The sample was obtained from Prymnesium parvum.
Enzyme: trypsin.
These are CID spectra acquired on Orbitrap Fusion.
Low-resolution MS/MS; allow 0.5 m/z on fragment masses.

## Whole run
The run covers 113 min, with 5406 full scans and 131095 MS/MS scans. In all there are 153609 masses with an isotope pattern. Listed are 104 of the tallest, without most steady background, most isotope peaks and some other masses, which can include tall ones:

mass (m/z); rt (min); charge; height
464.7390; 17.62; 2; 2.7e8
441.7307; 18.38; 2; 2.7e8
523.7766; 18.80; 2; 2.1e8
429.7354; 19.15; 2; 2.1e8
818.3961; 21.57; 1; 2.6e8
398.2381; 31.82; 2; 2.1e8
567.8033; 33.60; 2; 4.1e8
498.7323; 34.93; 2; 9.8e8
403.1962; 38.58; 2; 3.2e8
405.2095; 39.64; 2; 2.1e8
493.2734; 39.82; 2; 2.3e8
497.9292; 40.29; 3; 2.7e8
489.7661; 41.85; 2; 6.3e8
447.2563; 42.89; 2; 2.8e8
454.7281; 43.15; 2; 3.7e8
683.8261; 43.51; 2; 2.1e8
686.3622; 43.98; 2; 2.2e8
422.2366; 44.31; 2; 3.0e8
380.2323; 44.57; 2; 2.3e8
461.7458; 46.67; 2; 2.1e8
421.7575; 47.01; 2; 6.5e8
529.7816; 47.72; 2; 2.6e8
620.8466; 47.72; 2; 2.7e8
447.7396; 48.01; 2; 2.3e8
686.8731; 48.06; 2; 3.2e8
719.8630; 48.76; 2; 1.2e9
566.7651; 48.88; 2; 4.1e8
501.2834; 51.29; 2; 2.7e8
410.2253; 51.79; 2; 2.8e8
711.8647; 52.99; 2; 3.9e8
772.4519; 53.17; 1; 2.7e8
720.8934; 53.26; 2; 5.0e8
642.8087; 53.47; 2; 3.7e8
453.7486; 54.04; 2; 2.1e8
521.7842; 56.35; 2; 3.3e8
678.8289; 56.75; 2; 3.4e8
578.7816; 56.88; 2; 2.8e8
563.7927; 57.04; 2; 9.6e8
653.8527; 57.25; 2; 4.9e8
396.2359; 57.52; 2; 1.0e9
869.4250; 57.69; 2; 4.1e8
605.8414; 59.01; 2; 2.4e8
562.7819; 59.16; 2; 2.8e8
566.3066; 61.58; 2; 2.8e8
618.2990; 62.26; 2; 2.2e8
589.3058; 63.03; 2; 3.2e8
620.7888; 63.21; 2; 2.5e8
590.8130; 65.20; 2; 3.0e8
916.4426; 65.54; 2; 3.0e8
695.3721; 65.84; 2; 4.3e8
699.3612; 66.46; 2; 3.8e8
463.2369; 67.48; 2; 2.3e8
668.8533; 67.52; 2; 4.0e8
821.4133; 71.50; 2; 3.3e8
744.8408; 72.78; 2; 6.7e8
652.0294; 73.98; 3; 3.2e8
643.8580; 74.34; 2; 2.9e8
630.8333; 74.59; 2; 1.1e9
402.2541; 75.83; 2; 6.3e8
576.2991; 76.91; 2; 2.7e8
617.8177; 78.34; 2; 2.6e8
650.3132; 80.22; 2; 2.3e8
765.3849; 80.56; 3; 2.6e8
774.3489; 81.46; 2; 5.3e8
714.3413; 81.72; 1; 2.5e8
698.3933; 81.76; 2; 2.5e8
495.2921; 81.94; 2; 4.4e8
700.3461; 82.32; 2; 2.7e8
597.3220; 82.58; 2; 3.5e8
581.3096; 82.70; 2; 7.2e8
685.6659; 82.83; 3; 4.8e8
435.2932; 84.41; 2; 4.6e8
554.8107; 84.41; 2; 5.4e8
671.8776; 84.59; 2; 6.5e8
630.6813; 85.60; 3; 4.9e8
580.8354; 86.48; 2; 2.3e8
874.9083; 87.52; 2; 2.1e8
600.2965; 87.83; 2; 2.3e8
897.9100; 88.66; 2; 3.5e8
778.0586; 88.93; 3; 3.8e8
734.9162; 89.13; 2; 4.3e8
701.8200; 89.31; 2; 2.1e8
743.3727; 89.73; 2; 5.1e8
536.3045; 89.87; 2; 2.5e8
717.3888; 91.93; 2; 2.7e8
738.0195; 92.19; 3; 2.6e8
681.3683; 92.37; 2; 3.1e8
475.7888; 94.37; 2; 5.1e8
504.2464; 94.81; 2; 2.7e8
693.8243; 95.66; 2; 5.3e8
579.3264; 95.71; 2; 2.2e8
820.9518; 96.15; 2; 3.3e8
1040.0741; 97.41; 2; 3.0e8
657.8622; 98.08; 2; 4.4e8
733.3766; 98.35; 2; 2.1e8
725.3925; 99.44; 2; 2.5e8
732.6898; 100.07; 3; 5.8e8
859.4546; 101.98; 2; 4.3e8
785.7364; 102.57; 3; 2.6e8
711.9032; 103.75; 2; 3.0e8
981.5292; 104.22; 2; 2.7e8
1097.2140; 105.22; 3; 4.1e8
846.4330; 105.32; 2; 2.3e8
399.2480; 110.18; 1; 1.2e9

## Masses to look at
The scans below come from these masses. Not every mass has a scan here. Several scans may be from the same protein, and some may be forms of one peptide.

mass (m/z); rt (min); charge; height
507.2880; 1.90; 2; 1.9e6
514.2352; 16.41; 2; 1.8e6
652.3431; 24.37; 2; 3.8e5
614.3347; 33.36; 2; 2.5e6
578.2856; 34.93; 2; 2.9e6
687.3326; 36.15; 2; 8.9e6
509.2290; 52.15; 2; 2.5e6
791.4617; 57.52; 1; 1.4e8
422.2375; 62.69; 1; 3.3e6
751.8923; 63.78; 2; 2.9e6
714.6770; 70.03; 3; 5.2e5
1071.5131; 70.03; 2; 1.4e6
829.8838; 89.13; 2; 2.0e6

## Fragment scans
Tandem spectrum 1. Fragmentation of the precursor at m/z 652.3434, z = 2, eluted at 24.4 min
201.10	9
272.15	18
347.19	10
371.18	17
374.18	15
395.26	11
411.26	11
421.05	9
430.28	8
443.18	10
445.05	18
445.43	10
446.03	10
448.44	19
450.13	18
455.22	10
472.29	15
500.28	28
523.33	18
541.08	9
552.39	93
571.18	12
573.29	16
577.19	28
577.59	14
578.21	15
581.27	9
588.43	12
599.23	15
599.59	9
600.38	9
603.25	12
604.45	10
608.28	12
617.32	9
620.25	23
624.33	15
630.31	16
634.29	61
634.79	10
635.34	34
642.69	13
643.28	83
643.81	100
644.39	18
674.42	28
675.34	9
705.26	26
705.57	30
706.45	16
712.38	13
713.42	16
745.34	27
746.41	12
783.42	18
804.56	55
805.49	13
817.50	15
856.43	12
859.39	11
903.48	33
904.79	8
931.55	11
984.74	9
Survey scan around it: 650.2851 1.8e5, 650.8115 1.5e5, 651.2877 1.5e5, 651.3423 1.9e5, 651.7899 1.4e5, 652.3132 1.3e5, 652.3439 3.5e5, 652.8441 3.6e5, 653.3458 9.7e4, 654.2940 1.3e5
Assignments: none made
ID: not identified

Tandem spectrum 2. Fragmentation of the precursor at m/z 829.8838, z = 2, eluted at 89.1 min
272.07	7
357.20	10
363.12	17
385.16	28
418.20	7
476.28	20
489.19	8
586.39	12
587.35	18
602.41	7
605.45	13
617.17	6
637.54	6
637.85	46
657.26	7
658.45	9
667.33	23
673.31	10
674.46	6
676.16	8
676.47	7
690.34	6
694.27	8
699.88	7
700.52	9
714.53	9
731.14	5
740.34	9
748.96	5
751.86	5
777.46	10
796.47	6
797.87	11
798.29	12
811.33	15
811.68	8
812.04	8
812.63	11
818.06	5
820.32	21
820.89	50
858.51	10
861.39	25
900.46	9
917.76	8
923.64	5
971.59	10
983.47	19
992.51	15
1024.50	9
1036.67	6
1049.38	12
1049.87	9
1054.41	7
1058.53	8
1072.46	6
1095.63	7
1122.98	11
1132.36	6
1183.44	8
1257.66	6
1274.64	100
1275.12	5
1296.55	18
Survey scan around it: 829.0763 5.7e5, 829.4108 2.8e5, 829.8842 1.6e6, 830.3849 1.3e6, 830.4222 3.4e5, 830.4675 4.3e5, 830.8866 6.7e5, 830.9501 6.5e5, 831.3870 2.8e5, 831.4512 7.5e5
Assignments:
ion	m/z
y3 +TDK	363.12
y4 +I	476.28
y5 +E	605.45
y6 +A	676.47
y8 +NA	861.39
y9 +M	992.51
y12 +PNA	1274.64
y12++	637.85
y13++ +L	694.27
y14++ +D	751.86
b2 +[+27.9949]-QD	272.07
b3 +L	385.16
b6 +PNA	667.33
b7 +M	798.29
b9 +NA	983.47
b10 +A	1054.41
b11 +E	1183.44
b12 +I	1296.55
y5-H2O	587.35
y12-NH3	1257.66
a3	357.20
p-H2O++	820.89
ID: [+27.9949]-QDLPNAMNAAEITDK
Conf.: 90%
From: ADP-ribosylation factor (AB1Y20_014373, A0AB34IF11)

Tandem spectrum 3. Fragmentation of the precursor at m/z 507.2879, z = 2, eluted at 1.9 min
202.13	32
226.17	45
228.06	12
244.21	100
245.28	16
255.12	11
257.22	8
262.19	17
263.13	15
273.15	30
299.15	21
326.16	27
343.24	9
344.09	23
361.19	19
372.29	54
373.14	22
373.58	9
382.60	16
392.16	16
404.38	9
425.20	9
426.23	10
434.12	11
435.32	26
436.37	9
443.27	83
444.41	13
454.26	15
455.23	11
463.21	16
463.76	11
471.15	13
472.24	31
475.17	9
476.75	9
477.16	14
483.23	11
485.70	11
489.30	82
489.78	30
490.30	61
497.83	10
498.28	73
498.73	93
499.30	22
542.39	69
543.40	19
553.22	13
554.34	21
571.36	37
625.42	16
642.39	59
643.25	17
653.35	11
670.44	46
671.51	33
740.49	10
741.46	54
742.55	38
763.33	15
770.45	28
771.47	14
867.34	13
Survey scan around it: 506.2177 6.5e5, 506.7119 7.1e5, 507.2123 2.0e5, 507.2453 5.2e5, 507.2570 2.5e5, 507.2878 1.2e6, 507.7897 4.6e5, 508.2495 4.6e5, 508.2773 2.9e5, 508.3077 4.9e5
Assignments:
ion	m/z
y2 +PK	244.21
y3 +K	372.29
y4 +A	443.27
y5 +V	542.39
y6 +Q	670.44
y7 +A	741.46
y9++ +GA	435.32
y10++ +G	463.76
b3 +SGG	202.13
b4 +A	273.15
b5 +A	344.09
b6 +Q	472.24
b7 +V	571.36
b8 +A	642.39
b9 +K	770.45
y2-H2O	226.17
b4-H2O	255.12
b5-H2O	326.16
b6-H2O	454.26
b7-H2O	553.22
b7-NH3	554.34
p-H2O++	498.28
y4 iso1	444.41
y5 iso1	543.40
b8 iso1	643.25
b9 iso1	771.47
ID: SGGAAQVAKPK
Conf.: 99%
From: Adaptor protein ClpS core domain-containing protein (AB1Y20_000220, A0AB34K4Q7)

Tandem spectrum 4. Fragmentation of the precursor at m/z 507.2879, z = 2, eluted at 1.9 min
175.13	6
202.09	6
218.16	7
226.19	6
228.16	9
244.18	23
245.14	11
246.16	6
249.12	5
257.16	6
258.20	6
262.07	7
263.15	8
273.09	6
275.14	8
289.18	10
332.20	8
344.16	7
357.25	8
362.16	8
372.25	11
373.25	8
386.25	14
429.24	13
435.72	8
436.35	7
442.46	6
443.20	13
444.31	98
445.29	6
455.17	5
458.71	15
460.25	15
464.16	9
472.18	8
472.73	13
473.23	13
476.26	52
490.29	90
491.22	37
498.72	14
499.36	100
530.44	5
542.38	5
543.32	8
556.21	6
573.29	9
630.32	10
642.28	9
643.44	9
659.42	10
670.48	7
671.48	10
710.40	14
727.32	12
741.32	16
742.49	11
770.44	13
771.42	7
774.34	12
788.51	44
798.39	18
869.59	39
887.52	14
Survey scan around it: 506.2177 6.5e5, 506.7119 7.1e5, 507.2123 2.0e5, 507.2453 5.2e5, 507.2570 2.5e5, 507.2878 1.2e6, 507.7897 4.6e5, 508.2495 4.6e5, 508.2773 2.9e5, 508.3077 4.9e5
Same precursor as scan 3 and at about the same time. Shared peaks include that scan's b8, b9, y2, y3, y4, y5, y6 and y7.
Assignments:
ion	m/z
y2 +PK	244.18
y3 +K	372.25
y4 +A	443.20
y5 +V	542.38
y6 +Q	670.48
y7 +A	741.32
y9 +GA	869.59
b3 +SGG	202.09
b4 +A	273.09
b5 +A	344.16
b6 +Q	472.18
b8 +VA	642.28
b9 +K	770.44
y2-H2O	226.19
b6-NH3	455.17
a7	543.32
b9 iso1	771.42
ID: SGGAAQVAKPK
Conf.: 99%
From: Adaptor protein ClpS core domain-containing protein (AB1Y20_000220, A0AB34K4Q7)

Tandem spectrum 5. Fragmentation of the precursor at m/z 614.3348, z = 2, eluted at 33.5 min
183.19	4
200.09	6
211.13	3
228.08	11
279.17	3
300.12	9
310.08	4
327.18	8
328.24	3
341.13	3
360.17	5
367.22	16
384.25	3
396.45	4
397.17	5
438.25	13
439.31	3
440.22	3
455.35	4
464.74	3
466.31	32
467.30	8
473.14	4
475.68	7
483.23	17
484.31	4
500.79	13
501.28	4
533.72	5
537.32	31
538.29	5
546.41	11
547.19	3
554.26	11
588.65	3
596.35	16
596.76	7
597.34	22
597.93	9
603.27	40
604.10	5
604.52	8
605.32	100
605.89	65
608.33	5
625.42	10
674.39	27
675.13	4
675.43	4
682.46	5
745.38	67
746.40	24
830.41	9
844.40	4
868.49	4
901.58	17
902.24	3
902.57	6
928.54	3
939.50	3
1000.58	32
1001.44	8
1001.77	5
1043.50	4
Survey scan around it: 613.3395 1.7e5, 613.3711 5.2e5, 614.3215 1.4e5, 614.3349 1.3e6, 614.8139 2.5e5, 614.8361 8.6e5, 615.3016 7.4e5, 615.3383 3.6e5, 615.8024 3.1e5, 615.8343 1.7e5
Assignments:
ion	m/z
y4	360.17
y6 +GE	546.41
y7 +G	603.27
y8 +A	674.39
y9 +A	745.38
y10 +V	844.40
y11 +G	901.58
y12 +V	1000.58
y12++	500.79
b2 +QV	228.08
b3 +V	327.18
b4 +G	384.25
b5 +V	483.23
b6 +A	554.26
b7 +A	625.42
b8 +G	682.46
b10 +GE	868.49
b11 +A	939.50
b2-NH3	211.13
b3-NH3	310.08
b4-NH3	367.22
b5-NH3	466.31
b6-NH3	537.32
b7-NH3	608.33
a5	455.35
a7	597.34
p-H2O++	605.32
b5-NH3 iso1	467.30
b5 iso1	484.31
b6-NH3 iso1	538.29
y7 iso1	604.10
y9 iso1	746.40
y12 iso1	1001.44
ID: QVVGVAAGGEAAAK
Conf.: 99%
From: RRM domain-containing protein (AB1Y20_001594, A0AB34KE32)

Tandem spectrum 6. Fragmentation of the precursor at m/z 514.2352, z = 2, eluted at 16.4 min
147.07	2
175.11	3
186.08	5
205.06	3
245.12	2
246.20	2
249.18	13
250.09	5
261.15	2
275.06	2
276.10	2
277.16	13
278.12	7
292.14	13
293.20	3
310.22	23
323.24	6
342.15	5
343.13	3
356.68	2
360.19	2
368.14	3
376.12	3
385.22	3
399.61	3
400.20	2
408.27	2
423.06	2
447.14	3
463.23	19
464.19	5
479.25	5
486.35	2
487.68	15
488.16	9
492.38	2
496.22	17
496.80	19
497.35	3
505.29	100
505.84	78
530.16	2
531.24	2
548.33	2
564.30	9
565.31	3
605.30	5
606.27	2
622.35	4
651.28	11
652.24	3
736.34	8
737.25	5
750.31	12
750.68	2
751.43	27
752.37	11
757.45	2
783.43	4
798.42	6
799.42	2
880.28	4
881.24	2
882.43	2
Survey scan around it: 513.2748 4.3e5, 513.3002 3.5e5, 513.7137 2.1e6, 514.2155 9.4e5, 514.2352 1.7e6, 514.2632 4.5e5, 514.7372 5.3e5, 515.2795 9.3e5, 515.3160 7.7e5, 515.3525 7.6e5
Assignments:
ion	m/z
y1 +K	147.07
y3 +GG	261.15
y4 +D	376.12
y5 +S	463.23
y6 +T	564.30
y7 +S	651.28
y8 +F	798.42
b4	464.19
b5 +T	565.31
y2-H2O	186.08
b3-NH3	360.19
b4-NH3	447.14
b7-NH3	750.31
p-H2O++	505.29
y8 iso1	799.42
ID: QTFSTSDGGK
Conf.: 99%
From: Adaptor protein ClpS core domain-containing protein (AB1Y20_000220, A0AB34K4Q7)

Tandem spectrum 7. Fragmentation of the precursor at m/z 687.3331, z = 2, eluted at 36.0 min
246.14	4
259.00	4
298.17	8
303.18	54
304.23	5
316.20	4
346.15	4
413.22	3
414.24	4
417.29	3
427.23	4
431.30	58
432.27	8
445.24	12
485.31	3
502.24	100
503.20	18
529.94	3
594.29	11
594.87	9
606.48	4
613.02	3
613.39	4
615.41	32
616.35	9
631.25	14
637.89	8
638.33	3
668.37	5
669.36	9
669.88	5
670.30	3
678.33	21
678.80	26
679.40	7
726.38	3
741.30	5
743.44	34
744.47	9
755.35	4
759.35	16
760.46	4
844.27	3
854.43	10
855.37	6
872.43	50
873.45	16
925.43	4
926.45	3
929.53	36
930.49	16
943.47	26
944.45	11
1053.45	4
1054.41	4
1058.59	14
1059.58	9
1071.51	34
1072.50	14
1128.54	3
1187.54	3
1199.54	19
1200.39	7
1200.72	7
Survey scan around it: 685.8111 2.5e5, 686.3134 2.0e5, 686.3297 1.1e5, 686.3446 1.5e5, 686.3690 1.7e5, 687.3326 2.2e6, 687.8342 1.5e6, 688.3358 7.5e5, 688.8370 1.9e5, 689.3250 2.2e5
Assignments:
ion	m/z
y2 +AR	246.14
y3 +G	303.18
y4 +Q	431.30
y6 +IA	615.41
y7 +Q	743.44
y9 +GE	929.53
y10 +E	1058.59
y10++	529.94
y11 +E	1187.54
y11++	594.29
y12++ +S	637.89
b3 +VSE	316.20
b4 +E	445.24
b6 +GE	631.25
b7 +Q	759.35
b9 +IA	943.47
b10 +Q	1071.51
b11 +G	1128.54
b12 +A	1199.54
y4-H2O	413.22
y4-NH3	414.24
y5-NH3	485.31
y7-NH3	726.38
b3-H2O	298.17
b4-H2O	427.23
b6-H2O	613.39
b7-H2O	741.30
b9-H2O	925.43
b10-H2O	1053.45
b10-NH3	1054.41
a4	417.29
b5 or y5	502.24
b8-H2O or y8-H2O	854.43
y8 or b8	872.43
p-H2O++	678.33
y4 iso1	432.27
y6 iso1	616.35
y7 iso1	744.47
b7 iso1	760.46
y9 iso1	930.49
b9 iso1	944.45
y10 iso1	1059.58
b10 iso1	1072.50
b12 iso1	1200.39
ID: VSEEGEQIAQGAR
Conf.: 99%
From: RRM domain-containing protein (AB1Y20_001594, A0AB34KE32)

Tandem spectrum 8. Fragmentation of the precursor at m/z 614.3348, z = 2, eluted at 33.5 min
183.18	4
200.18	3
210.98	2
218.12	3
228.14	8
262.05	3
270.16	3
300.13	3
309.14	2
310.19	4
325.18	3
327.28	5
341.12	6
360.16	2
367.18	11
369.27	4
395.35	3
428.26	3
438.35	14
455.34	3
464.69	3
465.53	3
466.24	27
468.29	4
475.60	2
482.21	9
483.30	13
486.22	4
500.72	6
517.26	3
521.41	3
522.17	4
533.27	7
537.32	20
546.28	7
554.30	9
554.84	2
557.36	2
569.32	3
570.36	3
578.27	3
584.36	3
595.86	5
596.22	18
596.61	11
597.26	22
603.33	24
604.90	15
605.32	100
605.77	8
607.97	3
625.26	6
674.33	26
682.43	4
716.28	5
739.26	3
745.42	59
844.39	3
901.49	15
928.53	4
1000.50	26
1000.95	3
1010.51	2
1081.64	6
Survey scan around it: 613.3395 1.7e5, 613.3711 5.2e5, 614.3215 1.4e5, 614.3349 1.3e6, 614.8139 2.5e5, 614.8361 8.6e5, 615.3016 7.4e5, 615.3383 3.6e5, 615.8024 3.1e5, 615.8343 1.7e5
The same precursor as scan 5 and at about the same time. Shared peaks include that scan's y4, y6, y7, y8, y9, y10, y11 and y12.
Assignments:
ion	m/z
y2 +AK	218.12
y4 +AA	360.16
y6 +GE	546.28
y7 +G	603.33
y8 +A	674.33
y9 +A	745.42
y10 +V	844.39
y11 +G	901.49
y12 +V	1000.50
b2 +QV	228.14
b3 +V	327.28
b5 +GV	483.30
b6 +A	554.30
b8 +AG	682.43
b12	1010.51
b3-H2O	309.14
b3-NH3	310.19
b4-NH3	367.18
b5-NH3	466.24
b6-NH3	537.32
a5	455.34
p-H2O++	605.32
ID: QVVGVAAGGEAAAK
Conf.: 99%
From: RRM domain-containing protein (AB1Y20_001594, A0AB34KE32)

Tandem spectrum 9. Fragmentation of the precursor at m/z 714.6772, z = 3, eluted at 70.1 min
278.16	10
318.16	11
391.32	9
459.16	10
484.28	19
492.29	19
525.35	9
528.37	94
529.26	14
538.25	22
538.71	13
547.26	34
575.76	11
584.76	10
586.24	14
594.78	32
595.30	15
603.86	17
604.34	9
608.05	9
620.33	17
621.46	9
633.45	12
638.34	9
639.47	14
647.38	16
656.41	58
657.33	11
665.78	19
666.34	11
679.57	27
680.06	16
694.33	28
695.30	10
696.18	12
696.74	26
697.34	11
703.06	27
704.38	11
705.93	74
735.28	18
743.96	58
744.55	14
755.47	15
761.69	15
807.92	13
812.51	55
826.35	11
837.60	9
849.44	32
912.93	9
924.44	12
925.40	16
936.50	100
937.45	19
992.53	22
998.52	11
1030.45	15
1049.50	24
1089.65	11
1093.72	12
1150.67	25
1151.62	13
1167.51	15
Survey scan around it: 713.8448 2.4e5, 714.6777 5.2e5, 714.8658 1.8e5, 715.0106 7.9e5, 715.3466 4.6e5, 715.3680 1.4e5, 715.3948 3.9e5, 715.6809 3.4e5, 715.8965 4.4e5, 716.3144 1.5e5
Assignments:
ion	m/z
y3 +NGK	318.16
y5 +PI	528.37
y6 +Q	656.41
y7 +V	755.47
y8 +G	812.51
y11 +GGY	1089.65
b8	925.40
b12	1167.51
b13++ +Y	665.78
b14++ +G	694.33
b15++ +V	743.96
b16++ +Q	807.92
b18++ +PI	912.93
y6-H2O	638.34
b4-NH3	459.16
b5 or y6-NH3	639.47
b20++ or y20-H2O++	998.52
y5 iso1	529.26
y6 iso1	657.33
ID: QPYSYNTAGAGGYGVQPINGK
Conf.: 99%
From: RRM domain-containing protein (AB1Y20_001594, A0AB34KE32)

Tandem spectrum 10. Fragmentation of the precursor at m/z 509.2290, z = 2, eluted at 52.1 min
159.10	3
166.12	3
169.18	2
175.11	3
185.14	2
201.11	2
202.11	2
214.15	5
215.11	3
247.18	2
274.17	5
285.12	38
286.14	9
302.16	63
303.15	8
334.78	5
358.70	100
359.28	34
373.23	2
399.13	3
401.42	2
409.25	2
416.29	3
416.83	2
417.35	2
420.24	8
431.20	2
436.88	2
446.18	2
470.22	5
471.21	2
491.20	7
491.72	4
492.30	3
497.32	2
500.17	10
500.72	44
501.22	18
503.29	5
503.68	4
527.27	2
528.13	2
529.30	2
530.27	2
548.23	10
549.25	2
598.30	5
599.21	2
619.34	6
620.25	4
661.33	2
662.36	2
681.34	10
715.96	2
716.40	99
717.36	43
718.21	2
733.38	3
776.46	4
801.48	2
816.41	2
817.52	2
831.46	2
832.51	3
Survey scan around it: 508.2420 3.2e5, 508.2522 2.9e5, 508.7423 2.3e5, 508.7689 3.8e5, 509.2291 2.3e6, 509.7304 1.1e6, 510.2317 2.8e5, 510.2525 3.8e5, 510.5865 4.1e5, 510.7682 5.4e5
Assignments:
ion	m/z
y1 +R	175.11
y4 +GGM	420.24
y5 +A	491.20
y6 +G	548.23
y7 +A	619.34
y8 +P	716.40
y8++	358.70
b2 +WD	302.16
b3 +P	399.13
b4 +A	470.22
b5 +G	527.27
b6 +A	598.30
a2	274.17
p-H2O++	500.72
p-NH3++	501.22
b4 iso1	471.21
y6 iso1	549.25
b6 iso1	599.21
y8 iso1	717.36
ID: WDPAGAGGMR
Conf.: 99%
From: RRM domain-containing protein (AB1Y20_001594, A0AB34KE32)

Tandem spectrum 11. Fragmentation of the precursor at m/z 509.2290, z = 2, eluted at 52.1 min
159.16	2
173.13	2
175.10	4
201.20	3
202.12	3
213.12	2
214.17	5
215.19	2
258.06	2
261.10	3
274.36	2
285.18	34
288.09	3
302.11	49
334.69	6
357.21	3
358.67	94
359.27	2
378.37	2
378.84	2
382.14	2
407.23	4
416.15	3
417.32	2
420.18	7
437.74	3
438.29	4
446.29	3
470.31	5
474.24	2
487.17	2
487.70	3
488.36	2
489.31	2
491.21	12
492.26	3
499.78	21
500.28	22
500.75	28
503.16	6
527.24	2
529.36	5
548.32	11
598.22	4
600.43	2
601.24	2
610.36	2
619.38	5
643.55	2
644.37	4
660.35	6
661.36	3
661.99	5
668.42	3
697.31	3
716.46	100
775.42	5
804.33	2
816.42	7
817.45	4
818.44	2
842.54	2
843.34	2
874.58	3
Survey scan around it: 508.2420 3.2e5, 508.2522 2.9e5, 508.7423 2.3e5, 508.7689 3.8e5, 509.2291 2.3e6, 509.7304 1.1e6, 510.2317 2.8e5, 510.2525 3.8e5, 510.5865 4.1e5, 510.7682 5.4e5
Same precursor as scan 10 and at about the same time. Shared peaks include that scan's b6, y1, y4, y5, y6, y7, y8 and y8++.
Assignments:
ion	m/z
y1 +R	175.10
y4 +GGM	420.18
y5 +A	491.21
y6 +G	548.32
y7 +A	619.38
y8 +P	716.46
y8++	358.67
b2 +WD	302.11
b4 +PA	470.31
b5 +G	527.24
b6 +A	598.22
b9 +GGM	843.34
y5-NH3	474.24
p-H2O++	500.28
y5 iso1	492.26
ID: WDPAGAGGMR
Conf.: 99%
From: RRM domain-containing protein (AB1Y20_001594, A0AB34KE32)

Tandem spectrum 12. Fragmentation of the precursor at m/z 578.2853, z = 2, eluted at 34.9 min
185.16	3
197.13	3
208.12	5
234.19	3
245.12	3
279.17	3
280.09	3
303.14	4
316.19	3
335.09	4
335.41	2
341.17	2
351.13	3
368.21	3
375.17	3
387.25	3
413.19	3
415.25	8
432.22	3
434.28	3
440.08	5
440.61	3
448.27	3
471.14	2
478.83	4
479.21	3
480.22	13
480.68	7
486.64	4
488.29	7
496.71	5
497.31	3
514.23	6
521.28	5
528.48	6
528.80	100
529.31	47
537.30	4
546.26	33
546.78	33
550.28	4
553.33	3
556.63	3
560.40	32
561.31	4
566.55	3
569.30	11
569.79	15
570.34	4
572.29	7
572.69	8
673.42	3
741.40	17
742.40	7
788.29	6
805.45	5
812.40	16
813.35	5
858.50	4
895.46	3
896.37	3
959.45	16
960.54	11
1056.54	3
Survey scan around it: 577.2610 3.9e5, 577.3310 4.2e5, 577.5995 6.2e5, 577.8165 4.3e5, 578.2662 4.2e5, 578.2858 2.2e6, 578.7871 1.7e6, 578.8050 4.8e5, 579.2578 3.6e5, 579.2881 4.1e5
Assignments:
ion	m/z
y2 +SK	234.19
y3 +T	335.09
y4 +V	434.28
y5 +S	521.28
y7 +YG	741.40
y8 +A	812.40
y9 +M[+15.9949]	959.45
y9++	480.22
y10 +P	1056.54
y10++	528.80
b2 +VP	197.13
b4 +M[+15.9949]A	415.25
a3	316.19
a4	387.25
a5	550.28
p-H2O++	569.30
y7 iso1	742.40
y8 iso1	813.35
y9 iso1	960.54
ID: VPM[+15.9949]AYGSVTSK
Conf.: 99%
From: Uncharacterized protein (AB1Y20_020148, A0AB34JX50)

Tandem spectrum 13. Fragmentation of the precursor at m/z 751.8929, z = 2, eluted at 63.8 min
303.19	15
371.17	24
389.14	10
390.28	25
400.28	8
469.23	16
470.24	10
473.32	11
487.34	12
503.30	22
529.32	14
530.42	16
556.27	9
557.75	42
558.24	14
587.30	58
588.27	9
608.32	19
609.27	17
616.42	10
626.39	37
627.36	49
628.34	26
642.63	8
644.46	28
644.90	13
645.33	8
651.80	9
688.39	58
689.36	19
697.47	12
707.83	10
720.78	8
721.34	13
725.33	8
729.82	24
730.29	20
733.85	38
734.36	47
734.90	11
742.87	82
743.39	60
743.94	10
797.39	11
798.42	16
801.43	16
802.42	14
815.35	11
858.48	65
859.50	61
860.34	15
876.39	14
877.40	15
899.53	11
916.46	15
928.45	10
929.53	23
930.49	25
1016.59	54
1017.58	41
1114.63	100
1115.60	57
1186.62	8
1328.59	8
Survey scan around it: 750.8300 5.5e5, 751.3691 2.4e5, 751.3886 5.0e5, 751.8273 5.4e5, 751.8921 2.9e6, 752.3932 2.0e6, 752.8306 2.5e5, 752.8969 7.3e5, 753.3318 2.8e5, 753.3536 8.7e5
Assignments:
ion	m/z
y2 +QR	303.19
y4 +GL	473.32
y5 +G	530.42
y6 +G	587.30
y7 +T	688.39
y8 +L	801.43
y9 +G	858.48
y10 +A	929.53
y11 +S	1016.59
y13 +GL	1186.62
y14++ +T	644.46
b5	487.34
b7 +SA	645.33
b9 +GL	815.35
b10 +T	916.46
b15	1328.59
b5-H2O	469.23
b6-H2O	556.27
b7-H2O	627.36
b9-H2O	797.39
b9-NH3	798.42
b10-NH3	899.53
p-H2O++	742.87
y6 iso1	588.27
y7 iso1	689.36
y11 iso1	1017.58
ID: TNTGLSAGLTGGGLQR
Conf.: 99%
From: Uncharacterized protein (AB1Y20_008531, A0AB34ISQ4)

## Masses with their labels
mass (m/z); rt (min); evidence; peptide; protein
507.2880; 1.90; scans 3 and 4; SGGAAQVAKPK; Adaptor protein ClpS core domain-containing protein (A0AB34K4Q7)
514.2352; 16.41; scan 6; QTFSTSDGGK; Adaptor protein ClpS core domain-containing protein (A0AB34K4Q7)
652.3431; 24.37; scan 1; unassigned; -
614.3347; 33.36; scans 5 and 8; QVVGVAAGGEAAAK; RRM domain-containing protein (A0AB34KE32)
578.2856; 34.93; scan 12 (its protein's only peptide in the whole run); VPM[+15.9949]AYGSVTSK; Uncharacterized protein (A0AB34JX50) (rests on one peptide)
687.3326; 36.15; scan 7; VSEEGEQIAQGAR; RRM domain-containing protein (A0AB34KE32)
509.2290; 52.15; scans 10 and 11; WDPAGAGGMR; RRM domain-containing protein (A0AB34KE32)
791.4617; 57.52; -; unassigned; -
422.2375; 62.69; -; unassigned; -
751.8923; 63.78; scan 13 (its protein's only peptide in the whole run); TNTGLSAGLTGGGLQR; Uncharacterized protein (A0AB34ISQ4) (rests on one peptide)
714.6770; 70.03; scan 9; QPYSYNTAGAGGYGVQPINGK; RRM domain-containing protein (A0AB34KE32)
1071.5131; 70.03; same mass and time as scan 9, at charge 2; QPYSYNTAGAGGYGVQPINGK; RRM domain-containing protein (A0AB34KE32)
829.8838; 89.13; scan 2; [+27.9949]-QDLPNAMNAAEITDK; ADP-ribosylation factor (A0AB34IF11)

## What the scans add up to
- Scans 3, 4 and 6: 2 peptides of Adaptor protein ClpS core domain-containing protein (AB1Y20_000220, A0AB34K4Q7). These scans cover residues 53-62 and 67-77 of its 164 residues.
- Scans 5, 7, 8, 9, 10 and 11: 4 peptides of RRM domain-containing protein (AB1Y20_001594, A0AB34KE32). These scans cover residues 82-102, 271-280, 457-470 and 617-629 of its 795 residues.